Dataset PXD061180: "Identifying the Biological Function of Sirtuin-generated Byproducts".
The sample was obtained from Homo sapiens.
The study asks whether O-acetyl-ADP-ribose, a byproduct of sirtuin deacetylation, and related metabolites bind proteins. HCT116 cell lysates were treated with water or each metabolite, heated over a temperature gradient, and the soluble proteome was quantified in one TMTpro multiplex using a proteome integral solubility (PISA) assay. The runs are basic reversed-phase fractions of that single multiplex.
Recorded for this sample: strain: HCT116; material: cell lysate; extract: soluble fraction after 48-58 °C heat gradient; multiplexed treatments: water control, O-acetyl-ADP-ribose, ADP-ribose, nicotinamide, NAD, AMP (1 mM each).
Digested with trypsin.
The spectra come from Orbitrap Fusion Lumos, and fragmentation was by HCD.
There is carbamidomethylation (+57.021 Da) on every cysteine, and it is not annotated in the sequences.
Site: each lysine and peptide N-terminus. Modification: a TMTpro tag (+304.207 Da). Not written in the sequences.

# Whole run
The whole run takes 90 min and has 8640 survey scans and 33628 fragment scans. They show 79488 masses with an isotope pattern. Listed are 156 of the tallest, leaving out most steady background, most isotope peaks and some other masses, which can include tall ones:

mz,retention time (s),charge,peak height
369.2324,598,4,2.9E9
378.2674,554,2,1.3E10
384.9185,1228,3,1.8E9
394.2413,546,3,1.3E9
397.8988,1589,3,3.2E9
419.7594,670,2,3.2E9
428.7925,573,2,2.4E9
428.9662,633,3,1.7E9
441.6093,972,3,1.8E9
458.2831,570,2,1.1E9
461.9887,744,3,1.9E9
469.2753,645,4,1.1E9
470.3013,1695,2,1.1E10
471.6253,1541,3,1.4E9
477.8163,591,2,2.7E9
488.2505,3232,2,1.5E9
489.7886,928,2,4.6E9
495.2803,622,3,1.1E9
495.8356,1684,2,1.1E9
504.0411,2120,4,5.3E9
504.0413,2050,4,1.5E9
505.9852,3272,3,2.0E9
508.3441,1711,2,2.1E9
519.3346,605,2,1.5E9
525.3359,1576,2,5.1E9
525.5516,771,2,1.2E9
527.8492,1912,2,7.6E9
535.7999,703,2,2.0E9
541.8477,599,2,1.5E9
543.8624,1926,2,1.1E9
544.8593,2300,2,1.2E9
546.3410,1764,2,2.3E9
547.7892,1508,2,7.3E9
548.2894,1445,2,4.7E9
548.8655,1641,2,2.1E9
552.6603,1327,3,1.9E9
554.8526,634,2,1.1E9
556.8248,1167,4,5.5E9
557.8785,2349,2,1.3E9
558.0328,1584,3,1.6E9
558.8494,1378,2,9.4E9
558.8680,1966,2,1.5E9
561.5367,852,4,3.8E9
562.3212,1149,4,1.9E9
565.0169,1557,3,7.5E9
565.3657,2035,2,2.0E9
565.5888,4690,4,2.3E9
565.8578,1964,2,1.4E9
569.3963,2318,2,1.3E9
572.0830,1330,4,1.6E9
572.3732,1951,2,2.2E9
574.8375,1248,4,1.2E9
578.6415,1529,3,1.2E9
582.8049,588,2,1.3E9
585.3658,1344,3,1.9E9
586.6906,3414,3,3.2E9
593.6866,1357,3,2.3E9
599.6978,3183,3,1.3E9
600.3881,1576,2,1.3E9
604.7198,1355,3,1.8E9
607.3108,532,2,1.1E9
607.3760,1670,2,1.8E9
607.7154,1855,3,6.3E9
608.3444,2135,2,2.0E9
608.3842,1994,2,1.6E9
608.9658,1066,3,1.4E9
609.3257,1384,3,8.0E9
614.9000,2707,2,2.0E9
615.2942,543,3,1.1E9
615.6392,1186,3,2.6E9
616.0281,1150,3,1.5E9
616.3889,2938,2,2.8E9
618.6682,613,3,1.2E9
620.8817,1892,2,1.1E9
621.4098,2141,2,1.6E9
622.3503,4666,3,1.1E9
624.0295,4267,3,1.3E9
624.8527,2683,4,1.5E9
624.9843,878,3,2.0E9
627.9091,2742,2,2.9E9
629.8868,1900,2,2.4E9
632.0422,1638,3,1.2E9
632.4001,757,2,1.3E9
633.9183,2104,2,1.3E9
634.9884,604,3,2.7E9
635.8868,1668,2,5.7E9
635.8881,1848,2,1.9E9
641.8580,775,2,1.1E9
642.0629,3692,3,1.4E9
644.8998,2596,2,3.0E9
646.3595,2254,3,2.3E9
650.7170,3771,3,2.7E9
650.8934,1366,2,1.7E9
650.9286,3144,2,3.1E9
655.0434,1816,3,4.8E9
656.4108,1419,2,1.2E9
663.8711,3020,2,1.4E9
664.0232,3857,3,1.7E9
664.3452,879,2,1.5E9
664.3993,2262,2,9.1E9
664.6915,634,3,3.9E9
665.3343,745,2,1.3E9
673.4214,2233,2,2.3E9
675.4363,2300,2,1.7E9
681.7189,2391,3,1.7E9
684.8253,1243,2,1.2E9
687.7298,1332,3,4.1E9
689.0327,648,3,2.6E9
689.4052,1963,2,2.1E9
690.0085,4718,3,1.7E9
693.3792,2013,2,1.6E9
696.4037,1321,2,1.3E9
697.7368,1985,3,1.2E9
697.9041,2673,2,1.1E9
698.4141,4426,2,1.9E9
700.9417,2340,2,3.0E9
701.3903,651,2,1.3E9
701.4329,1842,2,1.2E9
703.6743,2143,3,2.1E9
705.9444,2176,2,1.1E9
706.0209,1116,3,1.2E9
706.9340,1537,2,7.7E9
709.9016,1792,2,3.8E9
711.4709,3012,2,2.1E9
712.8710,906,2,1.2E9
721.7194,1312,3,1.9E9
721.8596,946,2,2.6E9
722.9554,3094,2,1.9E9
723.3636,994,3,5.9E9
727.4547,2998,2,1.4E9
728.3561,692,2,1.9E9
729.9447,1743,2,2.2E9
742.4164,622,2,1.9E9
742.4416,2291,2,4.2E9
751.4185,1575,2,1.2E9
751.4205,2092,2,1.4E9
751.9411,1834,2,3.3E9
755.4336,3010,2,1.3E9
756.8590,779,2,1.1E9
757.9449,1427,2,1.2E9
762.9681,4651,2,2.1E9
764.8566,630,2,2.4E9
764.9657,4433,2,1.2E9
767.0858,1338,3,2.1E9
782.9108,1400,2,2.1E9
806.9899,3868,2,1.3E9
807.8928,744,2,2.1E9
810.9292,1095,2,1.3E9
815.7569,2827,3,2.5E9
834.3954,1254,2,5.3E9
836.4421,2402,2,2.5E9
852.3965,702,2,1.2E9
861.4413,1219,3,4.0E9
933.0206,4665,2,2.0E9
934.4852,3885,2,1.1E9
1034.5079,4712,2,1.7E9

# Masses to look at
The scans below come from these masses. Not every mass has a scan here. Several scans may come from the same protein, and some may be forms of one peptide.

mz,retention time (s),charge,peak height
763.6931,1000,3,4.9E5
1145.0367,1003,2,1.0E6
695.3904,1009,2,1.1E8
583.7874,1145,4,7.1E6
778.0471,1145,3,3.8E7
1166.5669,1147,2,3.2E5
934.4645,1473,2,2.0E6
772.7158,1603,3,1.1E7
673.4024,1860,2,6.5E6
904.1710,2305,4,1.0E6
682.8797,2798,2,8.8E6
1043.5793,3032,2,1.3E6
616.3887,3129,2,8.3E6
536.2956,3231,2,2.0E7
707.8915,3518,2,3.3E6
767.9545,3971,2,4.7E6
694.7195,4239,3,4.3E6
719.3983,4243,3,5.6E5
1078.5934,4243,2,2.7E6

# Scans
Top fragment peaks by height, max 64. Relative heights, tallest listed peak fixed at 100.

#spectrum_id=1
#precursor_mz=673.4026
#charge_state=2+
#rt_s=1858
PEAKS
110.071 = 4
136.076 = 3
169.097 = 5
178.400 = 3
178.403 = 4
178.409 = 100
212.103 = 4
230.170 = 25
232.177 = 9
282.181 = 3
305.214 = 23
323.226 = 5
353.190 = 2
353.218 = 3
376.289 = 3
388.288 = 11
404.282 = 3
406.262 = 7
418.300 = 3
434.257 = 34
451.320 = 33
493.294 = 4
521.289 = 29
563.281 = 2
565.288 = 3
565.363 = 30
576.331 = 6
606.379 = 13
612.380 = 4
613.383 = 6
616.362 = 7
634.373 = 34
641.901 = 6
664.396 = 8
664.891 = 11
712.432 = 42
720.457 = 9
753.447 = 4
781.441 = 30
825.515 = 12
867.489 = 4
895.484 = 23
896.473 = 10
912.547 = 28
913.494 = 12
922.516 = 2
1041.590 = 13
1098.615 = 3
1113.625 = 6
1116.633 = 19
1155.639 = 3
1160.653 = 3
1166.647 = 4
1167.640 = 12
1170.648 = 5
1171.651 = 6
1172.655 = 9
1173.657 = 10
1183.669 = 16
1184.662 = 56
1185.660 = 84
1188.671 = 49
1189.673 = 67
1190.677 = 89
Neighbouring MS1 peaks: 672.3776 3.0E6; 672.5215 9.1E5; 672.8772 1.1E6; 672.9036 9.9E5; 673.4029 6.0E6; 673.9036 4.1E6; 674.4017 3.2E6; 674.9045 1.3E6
Top hit: no confident match

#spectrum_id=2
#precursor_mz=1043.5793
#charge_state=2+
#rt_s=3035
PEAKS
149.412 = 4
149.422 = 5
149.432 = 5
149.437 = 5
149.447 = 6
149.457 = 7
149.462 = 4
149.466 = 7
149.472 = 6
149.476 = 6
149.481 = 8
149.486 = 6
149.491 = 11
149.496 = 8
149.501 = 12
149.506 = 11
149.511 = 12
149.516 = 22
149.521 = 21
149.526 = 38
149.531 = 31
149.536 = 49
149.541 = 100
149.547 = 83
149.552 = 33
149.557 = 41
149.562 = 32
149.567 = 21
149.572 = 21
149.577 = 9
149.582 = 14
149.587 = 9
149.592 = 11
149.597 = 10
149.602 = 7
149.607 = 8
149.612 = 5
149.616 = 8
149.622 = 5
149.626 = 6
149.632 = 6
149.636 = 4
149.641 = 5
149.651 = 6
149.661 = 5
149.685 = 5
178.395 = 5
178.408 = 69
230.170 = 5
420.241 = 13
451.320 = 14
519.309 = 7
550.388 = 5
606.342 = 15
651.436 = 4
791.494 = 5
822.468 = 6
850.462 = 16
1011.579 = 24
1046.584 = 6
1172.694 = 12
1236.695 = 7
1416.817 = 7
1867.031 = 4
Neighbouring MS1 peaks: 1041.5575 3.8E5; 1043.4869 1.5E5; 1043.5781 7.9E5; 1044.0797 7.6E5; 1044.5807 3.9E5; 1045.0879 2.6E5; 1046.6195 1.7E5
Top hit: DVSPFPVNAGM[Oxidation]TVK (confidence 90%)
From: Dedicator of cytokinesis protein 9 (DOCK9, Q9BZ29)
Peaks accounted for:
* 451.320 = y1
* 550.388 = y2
* 651.436 = y3
* 1236.695 = y9
* 420.241 = b1
* 519.309 = b2
* 606.342 = b3
* 850.462 = b5
* 1046.584 = b7
* 791.494 = y5-CH4SO
* 1172.694 = y9-CH4SO
* 1416.817 = y11-CH4SO
* 822.468 = a5
* 1011.579 = prec-CH4SO++

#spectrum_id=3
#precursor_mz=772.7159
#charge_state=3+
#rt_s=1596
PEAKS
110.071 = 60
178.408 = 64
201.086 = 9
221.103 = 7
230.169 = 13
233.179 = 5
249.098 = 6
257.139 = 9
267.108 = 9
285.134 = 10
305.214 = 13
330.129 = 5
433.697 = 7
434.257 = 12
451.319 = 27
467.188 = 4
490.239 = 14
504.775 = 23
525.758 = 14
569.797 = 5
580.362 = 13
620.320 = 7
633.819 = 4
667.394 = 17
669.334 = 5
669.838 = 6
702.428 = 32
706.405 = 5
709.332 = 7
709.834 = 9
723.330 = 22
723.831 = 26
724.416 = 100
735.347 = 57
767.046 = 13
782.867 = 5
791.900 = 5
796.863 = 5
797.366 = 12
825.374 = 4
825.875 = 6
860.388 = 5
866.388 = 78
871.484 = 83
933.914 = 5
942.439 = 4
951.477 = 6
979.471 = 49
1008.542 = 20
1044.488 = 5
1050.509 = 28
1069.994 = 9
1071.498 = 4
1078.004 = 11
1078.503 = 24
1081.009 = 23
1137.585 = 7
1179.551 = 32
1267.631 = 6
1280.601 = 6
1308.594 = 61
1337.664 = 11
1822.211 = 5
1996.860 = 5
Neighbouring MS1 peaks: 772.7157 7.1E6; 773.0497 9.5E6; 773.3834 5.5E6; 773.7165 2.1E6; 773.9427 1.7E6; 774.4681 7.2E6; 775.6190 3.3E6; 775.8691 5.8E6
Top hit: EGEDMIAEEHFGSEK (confidence 99%)
From: Spectrin beta chain, non-erythrocytic 1 (SPTBN1, Q01082)
Peaks accounted for:
* 451.319 = y1
* 580.362 = y2
* 667.394 = y3
* 724.416 = y4
* 871.484 = y5
* 1008.542 = y6
* 504.775 = y6++
* 1137.585 = y7
* 633.819 = y8++
* 1337.664 = y9
* 669.334 = y9++
* 434.257 = b1
* 620.320 = b3
* 735.347 = b4
* 866.388 = b5
* 979.471 = b6
* 1050.509 = b7
* 1179.551 = b8
* 1308.594 = b9
* 723.330 = b10++
* 796.863 = b11++
* 825.374 = b12++
* 706.405 = y4-H2O
* 951.477 = a6
* 1280.601 = a9
* 767.046 = prec-NH3+++
* 201.086 = internal AE
* 249.098 = internal EH-H2O
* 257.139 = internal HF-CO
* 267.108 = internal EH
* 285.134 = internal HF
* 330.129 = internal AEE
* 467.188 = internal AEEH
* 110.071 = imm H
* 305.214 = cleaved tag
* 669.838 = y9++ M+1
* 723.831 = b10++ M+1
* 825.875 = b12++ M+1

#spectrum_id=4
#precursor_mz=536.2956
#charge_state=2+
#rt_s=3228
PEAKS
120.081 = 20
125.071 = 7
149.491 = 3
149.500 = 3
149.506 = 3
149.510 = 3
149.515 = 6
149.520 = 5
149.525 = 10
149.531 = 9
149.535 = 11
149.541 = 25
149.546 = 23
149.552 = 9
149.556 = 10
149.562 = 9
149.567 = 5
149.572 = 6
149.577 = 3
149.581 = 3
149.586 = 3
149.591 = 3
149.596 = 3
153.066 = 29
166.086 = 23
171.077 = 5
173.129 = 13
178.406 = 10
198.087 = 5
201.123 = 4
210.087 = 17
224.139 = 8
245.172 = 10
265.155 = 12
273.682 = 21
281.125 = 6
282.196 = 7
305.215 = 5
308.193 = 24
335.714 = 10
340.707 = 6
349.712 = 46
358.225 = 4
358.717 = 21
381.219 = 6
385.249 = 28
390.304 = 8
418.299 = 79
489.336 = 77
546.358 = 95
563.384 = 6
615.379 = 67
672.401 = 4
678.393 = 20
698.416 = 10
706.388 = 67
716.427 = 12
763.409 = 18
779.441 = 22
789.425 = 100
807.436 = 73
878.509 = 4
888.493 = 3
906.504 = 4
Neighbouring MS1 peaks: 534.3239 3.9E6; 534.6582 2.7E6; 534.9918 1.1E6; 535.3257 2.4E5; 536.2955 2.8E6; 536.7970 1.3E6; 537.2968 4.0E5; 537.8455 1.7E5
Top hit: no reliable match

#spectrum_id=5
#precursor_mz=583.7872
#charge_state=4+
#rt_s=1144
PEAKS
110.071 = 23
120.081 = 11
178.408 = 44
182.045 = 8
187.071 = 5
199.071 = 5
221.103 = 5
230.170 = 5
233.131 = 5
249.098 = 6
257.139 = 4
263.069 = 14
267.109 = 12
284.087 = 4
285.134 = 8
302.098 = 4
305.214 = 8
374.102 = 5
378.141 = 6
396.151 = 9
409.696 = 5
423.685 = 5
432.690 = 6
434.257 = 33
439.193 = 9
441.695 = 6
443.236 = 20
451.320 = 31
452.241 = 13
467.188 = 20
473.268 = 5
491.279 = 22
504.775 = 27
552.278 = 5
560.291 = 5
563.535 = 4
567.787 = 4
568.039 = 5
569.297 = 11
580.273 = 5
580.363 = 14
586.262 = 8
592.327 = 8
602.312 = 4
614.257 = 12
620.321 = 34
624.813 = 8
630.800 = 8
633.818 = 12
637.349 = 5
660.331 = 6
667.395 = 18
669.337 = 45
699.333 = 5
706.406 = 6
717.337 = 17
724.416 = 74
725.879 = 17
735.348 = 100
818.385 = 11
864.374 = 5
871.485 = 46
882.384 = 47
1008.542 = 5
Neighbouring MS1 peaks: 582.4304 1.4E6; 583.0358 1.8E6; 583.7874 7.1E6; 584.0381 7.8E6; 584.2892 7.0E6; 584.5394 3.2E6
Relative to scan 3, the neutral mass is about 15.99 Da heavier. The peaks in common include that scan's y2, y3, y4, y5, y6, y6++, y8++ and y9++. Shifted by that mass: that scan's b5 to 882.384.
Top hit: EGEDM[Oxidation]IAEEHFGSEK (confidence 99%)
From: Spectrin beta chain, non-erythrocytic 1 (SPTBN1, Q01082)
Peaks accounted for:
* 451.320 = y1
* 580.363 = y2
* 667.395 = y3
* 724.416 = y4
* 871.485 = y5
* 1008.542 = y6
* 504.775 = y6++
* 569.297 = y7++
* 633.818 = y8++
* 669.337 = y9++
* 725.879 = y10++
* 434.257 = b1
* 491.279 = b2
* 620.321 = b3
* 735.348 = b4
* 882.384 = b5
* 706.406 = y4-H2O
* 560.291 = y7-H2O++
* 624.813 = y8-H2O++
* 660.331 = y9-H2O++
* 473.268 = b2-H2O
* 602.312 = b3-H2O
* 717.337 = b4-H2O
* 818.385 = b5-CH4SO
* 864.374 = b5-H2O
* 592.327 = a3
* 567.787 = prec-CH4SO++++
* 187.071 = internal GE
* 249.098 = internal EH-H2O
* 257.139 = internal HF-CO
* 263.069 = internal DM[Oxidation]
* 267.109 = internal EH
* 284.087 = internal GED-H2O
* 285.134 = internal HF
* 302.098 = internal GED
* 378.141 = internal EEH-H2O
* 396.151 = internal EEH
* 467.188 = internal AEEH
* 110.071 = imm H
* 120.081 = imm F
* 305.214 = cleaved tag
* 568.039 = prec-CH4SO++++ M+1

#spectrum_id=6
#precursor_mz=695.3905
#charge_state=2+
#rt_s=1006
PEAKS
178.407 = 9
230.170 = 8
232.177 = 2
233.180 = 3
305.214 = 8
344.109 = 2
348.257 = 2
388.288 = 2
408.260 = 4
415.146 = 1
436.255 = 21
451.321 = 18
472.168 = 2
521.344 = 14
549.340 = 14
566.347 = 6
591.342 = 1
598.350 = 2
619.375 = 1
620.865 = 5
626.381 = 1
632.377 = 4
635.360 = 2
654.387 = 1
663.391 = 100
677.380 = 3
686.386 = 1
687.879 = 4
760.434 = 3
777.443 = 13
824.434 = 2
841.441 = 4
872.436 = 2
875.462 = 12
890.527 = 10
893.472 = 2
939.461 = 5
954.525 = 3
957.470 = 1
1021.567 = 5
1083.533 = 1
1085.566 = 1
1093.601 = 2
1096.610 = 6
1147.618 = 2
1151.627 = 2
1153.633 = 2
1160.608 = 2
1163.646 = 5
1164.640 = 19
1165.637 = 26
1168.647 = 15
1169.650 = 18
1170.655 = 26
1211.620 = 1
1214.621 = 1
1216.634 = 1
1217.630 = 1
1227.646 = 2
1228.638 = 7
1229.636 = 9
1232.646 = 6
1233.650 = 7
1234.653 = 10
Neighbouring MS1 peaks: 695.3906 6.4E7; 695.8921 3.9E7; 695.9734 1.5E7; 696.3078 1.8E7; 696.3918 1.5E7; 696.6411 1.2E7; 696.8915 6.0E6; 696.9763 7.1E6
Top hit: MLGAM[Oxidation]DK (confidence 95%)
From: Tyrosine-protein phosphatase non-receptor type 23 (PTPN23, Q9H3S7)
Peaks accounted for:
* 451.321 = y1
* 566.347 = y2
* 841.441 = y5
* 954.525 = y6
* 436.255 = b1
* 549.340 = b2
* 824.434 = b5
* 939.461 = b6
* 777.443 = y5-CH4SO
* 890.527 = y6-CH4SO
* 760.434 = b5-CH4SO
* 875.462 = b6-CH4SO
* 408.260 = a1
* 521.344 = a2
* 663.391 = prec-CH4SO++
* 686.386 = prec-H2O++
* 305.214 = cleaved tag

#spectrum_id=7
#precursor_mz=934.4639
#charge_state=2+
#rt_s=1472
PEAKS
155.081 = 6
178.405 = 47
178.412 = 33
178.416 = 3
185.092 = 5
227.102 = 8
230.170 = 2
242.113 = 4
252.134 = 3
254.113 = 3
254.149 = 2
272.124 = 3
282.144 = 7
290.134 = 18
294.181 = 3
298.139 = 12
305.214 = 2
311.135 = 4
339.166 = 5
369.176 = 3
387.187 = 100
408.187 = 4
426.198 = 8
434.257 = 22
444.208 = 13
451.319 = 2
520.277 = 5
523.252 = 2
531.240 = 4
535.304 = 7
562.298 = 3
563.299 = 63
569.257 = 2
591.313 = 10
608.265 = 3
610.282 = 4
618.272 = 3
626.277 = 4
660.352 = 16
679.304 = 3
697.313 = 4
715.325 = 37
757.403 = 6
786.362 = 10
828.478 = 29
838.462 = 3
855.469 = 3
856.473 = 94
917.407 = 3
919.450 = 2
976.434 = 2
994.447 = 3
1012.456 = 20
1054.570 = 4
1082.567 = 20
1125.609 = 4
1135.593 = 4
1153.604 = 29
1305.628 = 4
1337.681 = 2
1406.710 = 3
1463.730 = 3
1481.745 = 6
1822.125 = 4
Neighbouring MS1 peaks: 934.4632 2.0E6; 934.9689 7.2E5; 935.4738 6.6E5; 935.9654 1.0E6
Top hit: EEPPVPEAPSSGPPSS (confidence 99%)
From: Tyrosine-protein phosphatase non-receptor type 23 (PTPN23, Q9H3S7)
Peaks accounted for:
* 290.134 = y3
* 387.187 = y4
* 444.208 = y5
* 531.240 = y6
* 618.272 = y7
* 715.325 = y8
* 786.362 = y9
* 1012.456 = y11
* 1305.628 = y14
* 434.257 = b1
* 563.299 = b2
* 660.352 = b3
* 757.403 = b4
* 856.473 = b5
* 1082.567 = b7
* 1153.604 = b8
* 1337.681 = b10
* 1481.745 = b12
* 272.124 = y3-H2O
* 369.176 = y4-H2O
* 426.198 = y5-H2O
* 697.313 = y8-H2O
* 994.447 = y11-H2O
* 838.462 = b5-H2O
* 1135.593 = b8-H2O
* 1406.710 = b11-H2O
* 1463.730 = b12-H2O
* 535.304 = a2
* 828.478 = a5
* 1054.570 = a7
* 1125.609 = a8
* 155.081 = internal GP
* 185.092 = internal PS
* 227.102 = internal EP
* 242.113 = internal SGP
* 252.134 = internal GPP
* 282.144 = internal PPS
* 294.181 = internal PPV
* 298.139 = internal PEA
* 339.166 = internal SGPP
* 520.277 = internal PPVPE
* 523.252 = internal PSSGPP
* 569.257 = internal PEAPSS
* 591.313 = internal PPVPEA
* 305.214 = cleaved tag

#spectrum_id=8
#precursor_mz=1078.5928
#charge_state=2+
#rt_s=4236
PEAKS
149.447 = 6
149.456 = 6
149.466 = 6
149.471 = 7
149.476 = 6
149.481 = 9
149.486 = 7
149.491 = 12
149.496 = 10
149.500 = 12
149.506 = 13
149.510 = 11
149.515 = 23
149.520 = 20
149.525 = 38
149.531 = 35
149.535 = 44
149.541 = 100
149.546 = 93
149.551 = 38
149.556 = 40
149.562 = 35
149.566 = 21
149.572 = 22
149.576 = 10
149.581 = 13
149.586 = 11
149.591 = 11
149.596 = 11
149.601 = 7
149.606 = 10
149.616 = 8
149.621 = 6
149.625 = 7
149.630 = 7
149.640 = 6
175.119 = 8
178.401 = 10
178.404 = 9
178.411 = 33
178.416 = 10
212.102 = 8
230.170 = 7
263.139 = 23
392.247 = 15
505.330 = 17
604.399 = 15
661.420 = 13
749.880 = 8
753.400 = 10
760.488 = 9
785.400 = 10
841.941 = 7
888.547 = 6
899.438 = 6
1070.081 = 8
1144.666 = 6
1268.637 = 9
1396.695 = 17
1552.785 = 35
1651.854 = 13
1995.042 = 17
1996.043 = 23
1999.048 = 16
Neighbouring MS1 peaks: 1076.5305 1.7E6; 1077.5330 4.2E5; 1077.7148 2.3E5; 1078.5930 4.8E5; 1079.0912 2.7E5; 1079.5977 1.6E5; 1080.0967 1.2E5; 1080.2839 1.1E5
Top hit: SLVGVQQQLQAFNTYR (confidence 99%)
From: Spectrin beta chain, non-erythrocytic 1 (SPTBN1, Q01082)
Peaks accounted for:
* 175.119 = y1
* 899.438 = y7
* 1268.637 = y10
* 1396.695 = y11
* 1552.785 = y13
* 1651.854 = y14
* 392.247 = b1
* 505.330 = b2
* 604.399 = b3
* 661.420 = b4
* 760.488 = b5
* 888.547 = b6
* 1144.666 = b8
* 1070.081 = prec-NH3++

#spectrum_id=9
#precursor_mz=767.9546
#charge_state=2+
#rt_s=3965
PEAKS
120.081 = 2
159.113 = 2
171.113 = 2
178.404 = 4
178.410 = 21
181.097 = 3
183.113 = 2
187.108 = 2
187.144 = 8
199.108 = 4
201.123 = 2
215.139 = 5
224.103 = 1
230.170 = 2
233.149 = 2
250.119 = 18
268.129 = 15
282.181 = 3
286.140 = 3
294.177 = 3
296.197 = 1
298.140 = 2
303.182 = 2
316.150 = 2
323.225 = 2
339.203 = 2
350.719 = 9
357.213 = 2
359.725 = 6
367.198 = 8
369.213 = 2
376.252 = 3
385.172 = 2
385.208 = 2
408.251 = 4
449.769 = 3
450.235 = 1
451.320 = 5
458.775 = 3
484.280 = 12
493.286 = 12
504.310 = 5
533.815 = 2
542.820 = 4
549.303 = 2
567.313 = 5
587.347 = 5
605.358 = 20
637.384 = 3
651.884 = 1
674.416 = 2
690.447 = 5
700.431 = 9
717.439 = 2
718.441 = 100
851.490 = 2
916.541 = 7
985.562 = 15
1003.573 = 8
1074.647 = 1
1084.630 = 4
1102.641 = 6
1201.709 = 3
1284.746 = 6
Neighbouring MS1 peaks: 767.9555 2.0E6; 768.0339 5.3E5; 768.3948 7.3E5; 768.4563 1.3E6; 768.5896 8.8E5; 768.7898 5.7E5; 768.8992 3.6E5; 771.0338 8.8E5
Top hit: AQTLPTSVVTIT (confidence 99%)
From: Spectrin beta chain, non-erythrocytic 1 (SPTBN1, Q01082)
Peaks accounted for:
* 233.149 = y2
* 376.252 = b1
* 504.310 = b2
* 605.358 = b3
* 718.441 = b4
* 916.541 = b6
* 1003.573 = b7
* 1102.641 = b8
* 1201.709 = b9
* 215.139 = y2-H2O
* 587.347 = b3-H2O
* 700.431 = b4-H2O
* 985.562 = b7-H2O
* 1084.630 = b8-H2O
* 1284.746 = b10-H2O
* 690.447 = a4
* 1074.647 = a8
* 159.113 = internal SV-CO
* 171.113 = internal PT-CO
* 181.097 = internal PT-H2O
* 183.113 = internal VT-H2O
* 187.108 = internal SV
* 199.108 = internal PT
* 201.123 = internal VT
* 268.129 = internal PTS-H2O
* 286.140 = internal PTS
* 385.208 = internal PTSV
* 484.280 = internal PTSVV

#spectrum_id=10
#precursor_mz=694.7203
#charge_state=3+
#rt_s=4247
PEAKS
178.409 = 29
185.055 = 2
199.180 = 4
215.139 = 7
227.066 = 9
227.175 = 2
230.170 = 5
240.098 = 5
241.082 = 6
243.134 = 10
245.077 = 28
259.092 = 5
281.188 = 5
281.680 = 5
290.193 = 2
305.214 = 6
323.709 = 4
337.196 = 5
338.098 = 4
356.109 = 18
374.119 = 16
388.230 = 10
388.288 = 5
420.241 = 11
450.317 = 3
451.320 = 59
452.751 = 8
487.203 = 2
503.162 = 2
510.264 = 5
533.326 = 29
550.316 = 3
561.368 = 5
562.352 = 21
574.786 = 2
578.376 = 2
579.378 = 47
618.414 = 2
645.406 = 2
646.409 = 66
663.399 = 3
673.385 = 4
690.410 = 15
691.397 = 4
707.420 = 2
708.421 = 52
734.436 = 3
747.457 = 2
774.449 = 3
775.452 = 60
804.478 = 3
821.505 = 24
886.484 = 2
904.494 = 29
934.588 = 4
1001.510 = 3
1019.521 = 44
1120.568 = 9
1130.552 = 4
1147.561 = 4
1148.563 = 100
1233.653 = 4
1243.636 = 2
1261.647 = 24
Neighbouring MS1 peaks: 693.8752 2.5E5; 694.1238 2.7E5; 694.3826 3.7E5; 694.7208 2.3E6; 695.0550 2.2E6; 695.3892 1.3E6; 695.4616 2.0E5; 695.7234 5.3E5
Top hit: DLLEEDELLEQK (confidence 99%)
From: Tyrosine-protein phosphatase non-receptor type 23 (PTPN23, Q9H3S7)
Peaks accounted for:
* 451.320 = y1
* 579.378 = y2
* 290.193 = y2++
* 708.421 = y3
* 821.505 = y4
* 934.588 = y5
* 420.241 = b1
* 533.326 = b2
* 646.409 = b3
* 775.452 = b4
* 904.494 = b5
* 1019.521 = b6
* 1148.563 = b7
* 1261.647 = b8
* 561.368 = y2-H2O
* 562.352 = y2-NH3
* 281.680 = y2-NH3++
* 690.410 = y3-H2O
* 691.397 = y3-NH3
* 804.478 = y4-NH3
* 886.484 = b5-H2O
* 1001.510 = b6-H2O
* 1130.552 = b7-H2O
* 1243.636 = b8-H2O
* 618.414 = a3
* 747.457 = a4
* 1120.568 = a7
* 1233.653 = a8
* 199.180 = internal LL-CO
* 215.139 = internal LE-CO
* 227.066 = internal ED-H2O
* 227.175 = internal LL
* 241.082 = internal EE-H2O
* 243.134 = internal LE
* 245.077 = internal ED
* 259.092 = internal EE
* 356.109 = internal EED-H2O
* 374.119 = internal EED
* 487.203 = internal LEED
* 503.162 = internal EEDE
* 305.214 = cleaved tag

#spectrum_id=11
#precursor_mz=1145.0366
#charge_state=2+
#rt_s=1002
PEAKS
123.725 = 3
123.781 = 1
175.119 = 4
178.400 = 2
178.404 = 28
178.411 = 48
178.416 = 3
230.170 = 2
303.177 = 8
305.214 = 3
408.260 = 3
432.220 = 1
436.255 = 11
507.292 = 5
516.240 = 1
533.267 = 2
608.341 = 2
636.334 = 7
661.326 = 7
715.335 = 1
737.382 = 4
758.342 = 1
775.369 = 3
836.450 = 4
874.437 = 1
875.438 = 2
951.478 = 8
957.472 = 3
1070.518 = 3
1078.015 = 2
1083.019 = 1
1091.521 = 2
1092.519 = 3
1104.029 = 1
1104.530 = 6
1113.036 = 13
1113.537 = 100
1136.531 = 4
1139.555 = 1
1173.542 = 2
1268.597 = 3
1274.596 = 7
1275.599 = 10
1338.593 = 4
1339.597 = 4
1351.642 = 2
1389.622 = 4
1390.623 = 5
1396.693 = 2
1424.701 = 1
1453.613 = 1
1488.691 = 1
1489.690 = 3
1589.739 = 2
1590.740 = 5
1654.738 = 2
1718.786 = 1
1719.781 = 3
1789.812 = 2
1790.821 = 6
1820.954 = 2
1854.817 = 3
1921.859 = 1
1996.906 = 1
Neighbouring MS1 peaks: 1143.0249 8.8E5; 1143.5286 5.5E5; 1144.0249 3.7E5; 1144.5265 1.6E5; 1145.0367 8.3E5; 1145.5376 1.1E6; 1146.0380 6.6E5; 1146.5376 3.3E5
Top hit: MAETVDTSEM[Oxidation]VNGATEQR (confidence 99%)
From: Spectrin beta chain, non-erythrocytic 1 (SPTBN1, Q01082)
Peaks accounted for:
* 175.119 = y1
* 303.177 = y2
* 432.220 = y3
* 533.267 = y4
* 661.326 = y6
* 775.369 = y7
* 874.437 = y8
* 1338.593 = y12
* 1453.613 = y13
* 436.255 = b1
* 507.292 = b2
* 636.334 = b3
* 737.382 = b4
* 836.450 = b5
* 951.478 = b6
* 1139.555 = b8
* 1268.597 = b9
* 516.240 = y4-NH3
* 758.342 = y7-NH3
* 957.472 = y9-CH4SO
* 1173.542 = y11-CH4SO
* 1274.596 = y12-CH4SO
* 1389.622 = y13-CH4SO
* 1488.691 = y14-CH4SO
* 1589.739 = y15-CH4SO
* 1718.786 = y16-CH4SO
* 1789.812 = y17-CH4SO
* 1351.642 = b10-CH4SO
* 408.260 = a1
* 608.341 = a3
* 1113.036 = prec-CH4SO++
* 1136.531 = prec-NH3++
* 305.214 = cleaved tag
* 1275.599 = y12-CH4SO M+1
* 1339.597 = y12 M+1
* 1390.623 = y13-CH4SO M+1

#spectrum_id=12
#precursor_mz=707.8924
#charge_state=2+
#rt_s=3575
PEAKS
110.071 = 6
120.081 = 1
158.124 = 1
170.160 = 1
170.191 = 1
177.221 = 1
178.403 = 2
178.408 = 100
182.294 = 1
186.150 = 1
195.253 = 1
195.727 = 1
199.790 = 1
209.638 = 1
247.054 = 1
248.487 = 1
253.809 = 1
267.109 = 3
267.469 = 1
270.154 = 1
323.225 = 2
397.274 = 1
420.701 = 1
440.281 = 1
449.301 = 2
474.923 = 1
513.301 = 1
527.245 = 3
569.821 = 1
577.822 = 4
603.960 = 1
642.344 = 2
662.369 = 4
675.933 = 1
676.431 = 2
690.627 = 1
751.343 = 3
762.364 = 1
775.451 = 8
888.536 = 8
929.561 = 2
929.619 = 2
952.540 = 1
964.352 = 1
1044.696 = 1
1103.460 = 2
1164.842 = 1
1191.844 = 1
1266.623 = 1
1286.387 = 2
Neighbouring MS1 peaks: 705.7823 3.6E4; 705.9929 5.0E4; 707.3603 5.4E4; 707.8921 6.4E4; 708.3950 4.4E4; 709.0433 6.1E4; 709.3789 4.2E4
Top hit: no confident match

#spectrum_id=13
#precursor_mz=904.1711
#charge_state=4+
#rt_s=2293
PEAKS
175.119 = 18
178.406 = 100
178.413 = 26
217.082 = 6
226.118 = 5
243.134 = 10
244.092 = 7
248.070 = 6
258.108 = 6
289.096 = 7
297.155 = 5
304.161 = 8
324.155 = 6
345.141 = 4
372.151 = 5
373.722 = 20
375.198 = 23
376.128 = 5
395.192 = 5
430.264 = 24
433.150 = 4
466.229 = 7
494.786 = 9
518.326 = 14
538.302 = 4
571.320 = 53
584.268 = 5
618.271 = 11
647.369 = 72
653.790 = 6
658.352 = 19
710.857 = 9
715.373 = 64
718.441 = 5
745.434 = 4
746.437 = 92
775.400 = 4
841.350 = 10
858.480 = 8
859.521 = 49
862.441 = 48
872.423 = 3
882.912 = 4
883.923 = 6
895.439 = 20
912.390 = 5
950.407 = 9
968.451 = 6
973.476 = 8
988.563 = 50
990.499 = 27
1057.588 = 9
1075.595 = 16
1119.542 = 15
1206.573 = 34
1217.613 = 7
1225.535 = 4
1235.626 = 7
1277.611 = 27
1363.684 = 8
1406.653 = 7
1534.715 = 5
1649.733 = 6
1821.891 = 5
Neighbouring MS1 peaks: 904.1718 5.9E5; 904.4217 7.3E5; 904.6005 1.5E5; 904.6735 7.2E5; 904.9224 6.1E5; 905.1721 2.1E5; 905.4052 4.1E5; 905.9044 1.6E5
Top hit: GGVEVLESCQGSSNGAQDQEASEQFGSPVAER (confidence 99%)
From: RNA N(6)-adenosine-methyltransferase METTL16 (METTL16, Q86W50)
Peaks accounted for:
* 175.119 = y1
* 304.161 = y2
* 375.198 = y3
* 571.320 = y5
* 658.352 = y6
* 715.373 = y7
* 862.441 = y8
* 990.499 = y9
* 1119.542 = y10
* 1206.573 = y11
* 1277.611 = y12
* 1406.653 = y13
* 1534.715 = y14
* 1649.733 = y15
* 518.326 = b3
* 647.369 = b4
* 746.437 = b5
* 859.521 = b6
* 988.563 = b7
* 1075.595 = b8
* 1235.626 = b9
* 1363.684 = b10
* 973.476 = y9-NH3
* 1057.588 = b8-H2O
* 1217.613 = b9-H2O
* 718.441 = a5
* 217.082 = internal ES
* 243.134 = internal LE
* 244.092 = internal QD
* 248.070 = internal SC
* 258.108 = internal QE
* 289.096 = internal CQ
* 345.141 = internal SEQ
* 372.151 = internal QDQ
* 376.128 = internal SCQ
* 433.150 = internal SCQG

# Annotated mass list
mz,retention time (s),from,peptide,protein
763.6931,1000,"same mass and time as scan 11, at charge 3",MAETVDTSEM[Oxidation]VNGATEQR,SPTBN1
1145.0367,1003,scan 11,MAETVDTSEM[Oxidation]VNGATEQR,SPTBN1
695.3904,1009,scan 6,MLGAM[Oxidation]DK,PTPN23
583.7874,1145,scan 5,EGEDM[Oxidation]IAEEHFGSEK,SPTBN1
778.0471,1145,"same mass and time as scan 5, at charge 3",EGEDM[Oxidation]IAEEHFGSEK,SPTBN1
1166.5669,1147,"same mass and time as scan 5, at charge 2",EGEDM[Oxidation]IAEEHFGSEK,SPTBN1
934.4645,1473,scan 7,EEPPVPEAPSSGPPSS,PTPN23
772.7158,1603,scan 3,EGEDMIAEEHFGSEK,SPTBN1
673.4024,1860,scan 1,unknown,-
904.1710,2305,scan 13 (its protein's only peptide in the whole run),GGVEVLESCQGSSNGAQDQEASEQFGSPVAER,METTL16 (rests on one peptide)
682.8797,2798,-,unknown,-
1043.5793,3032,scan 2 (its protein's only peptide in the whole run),DVSPFPVNAGM[Oxidation]TVK,DOCK9 (rests on one peptide)
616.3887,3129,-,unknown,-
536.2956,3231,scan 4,unknown,-
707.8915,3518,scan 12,unknown,-
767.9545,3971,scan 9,AQTLPTSVVTIT,SPTBN1
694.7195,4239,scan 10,DLLEEDELLEQK,PTPN23
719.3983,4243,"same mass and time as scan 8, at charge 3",SLVGVQQQLQAFNTYR,SPTBN1
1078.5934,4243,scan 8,SLVGVQQQLQAFNTYR,SPTBN1

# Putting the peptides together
- Scans 3, 5, 8, 9 and 11: 4 peptides of Spectrin beta chain, non-erythrocytic 1 (SPTBN1, Q01082). These scans cover residues 333-348, 700-714, 2141-2158 and 2326-2337 of its 2364 residues.
- Scans 6, 7 and 10: 3 peptides of Tyrosine-protein phosphatase non-receptor type 23 (PTPN23, Q9H3S7). These scans cover residues 127-133, 461-472 and 1560-1575 of its 1636 residues.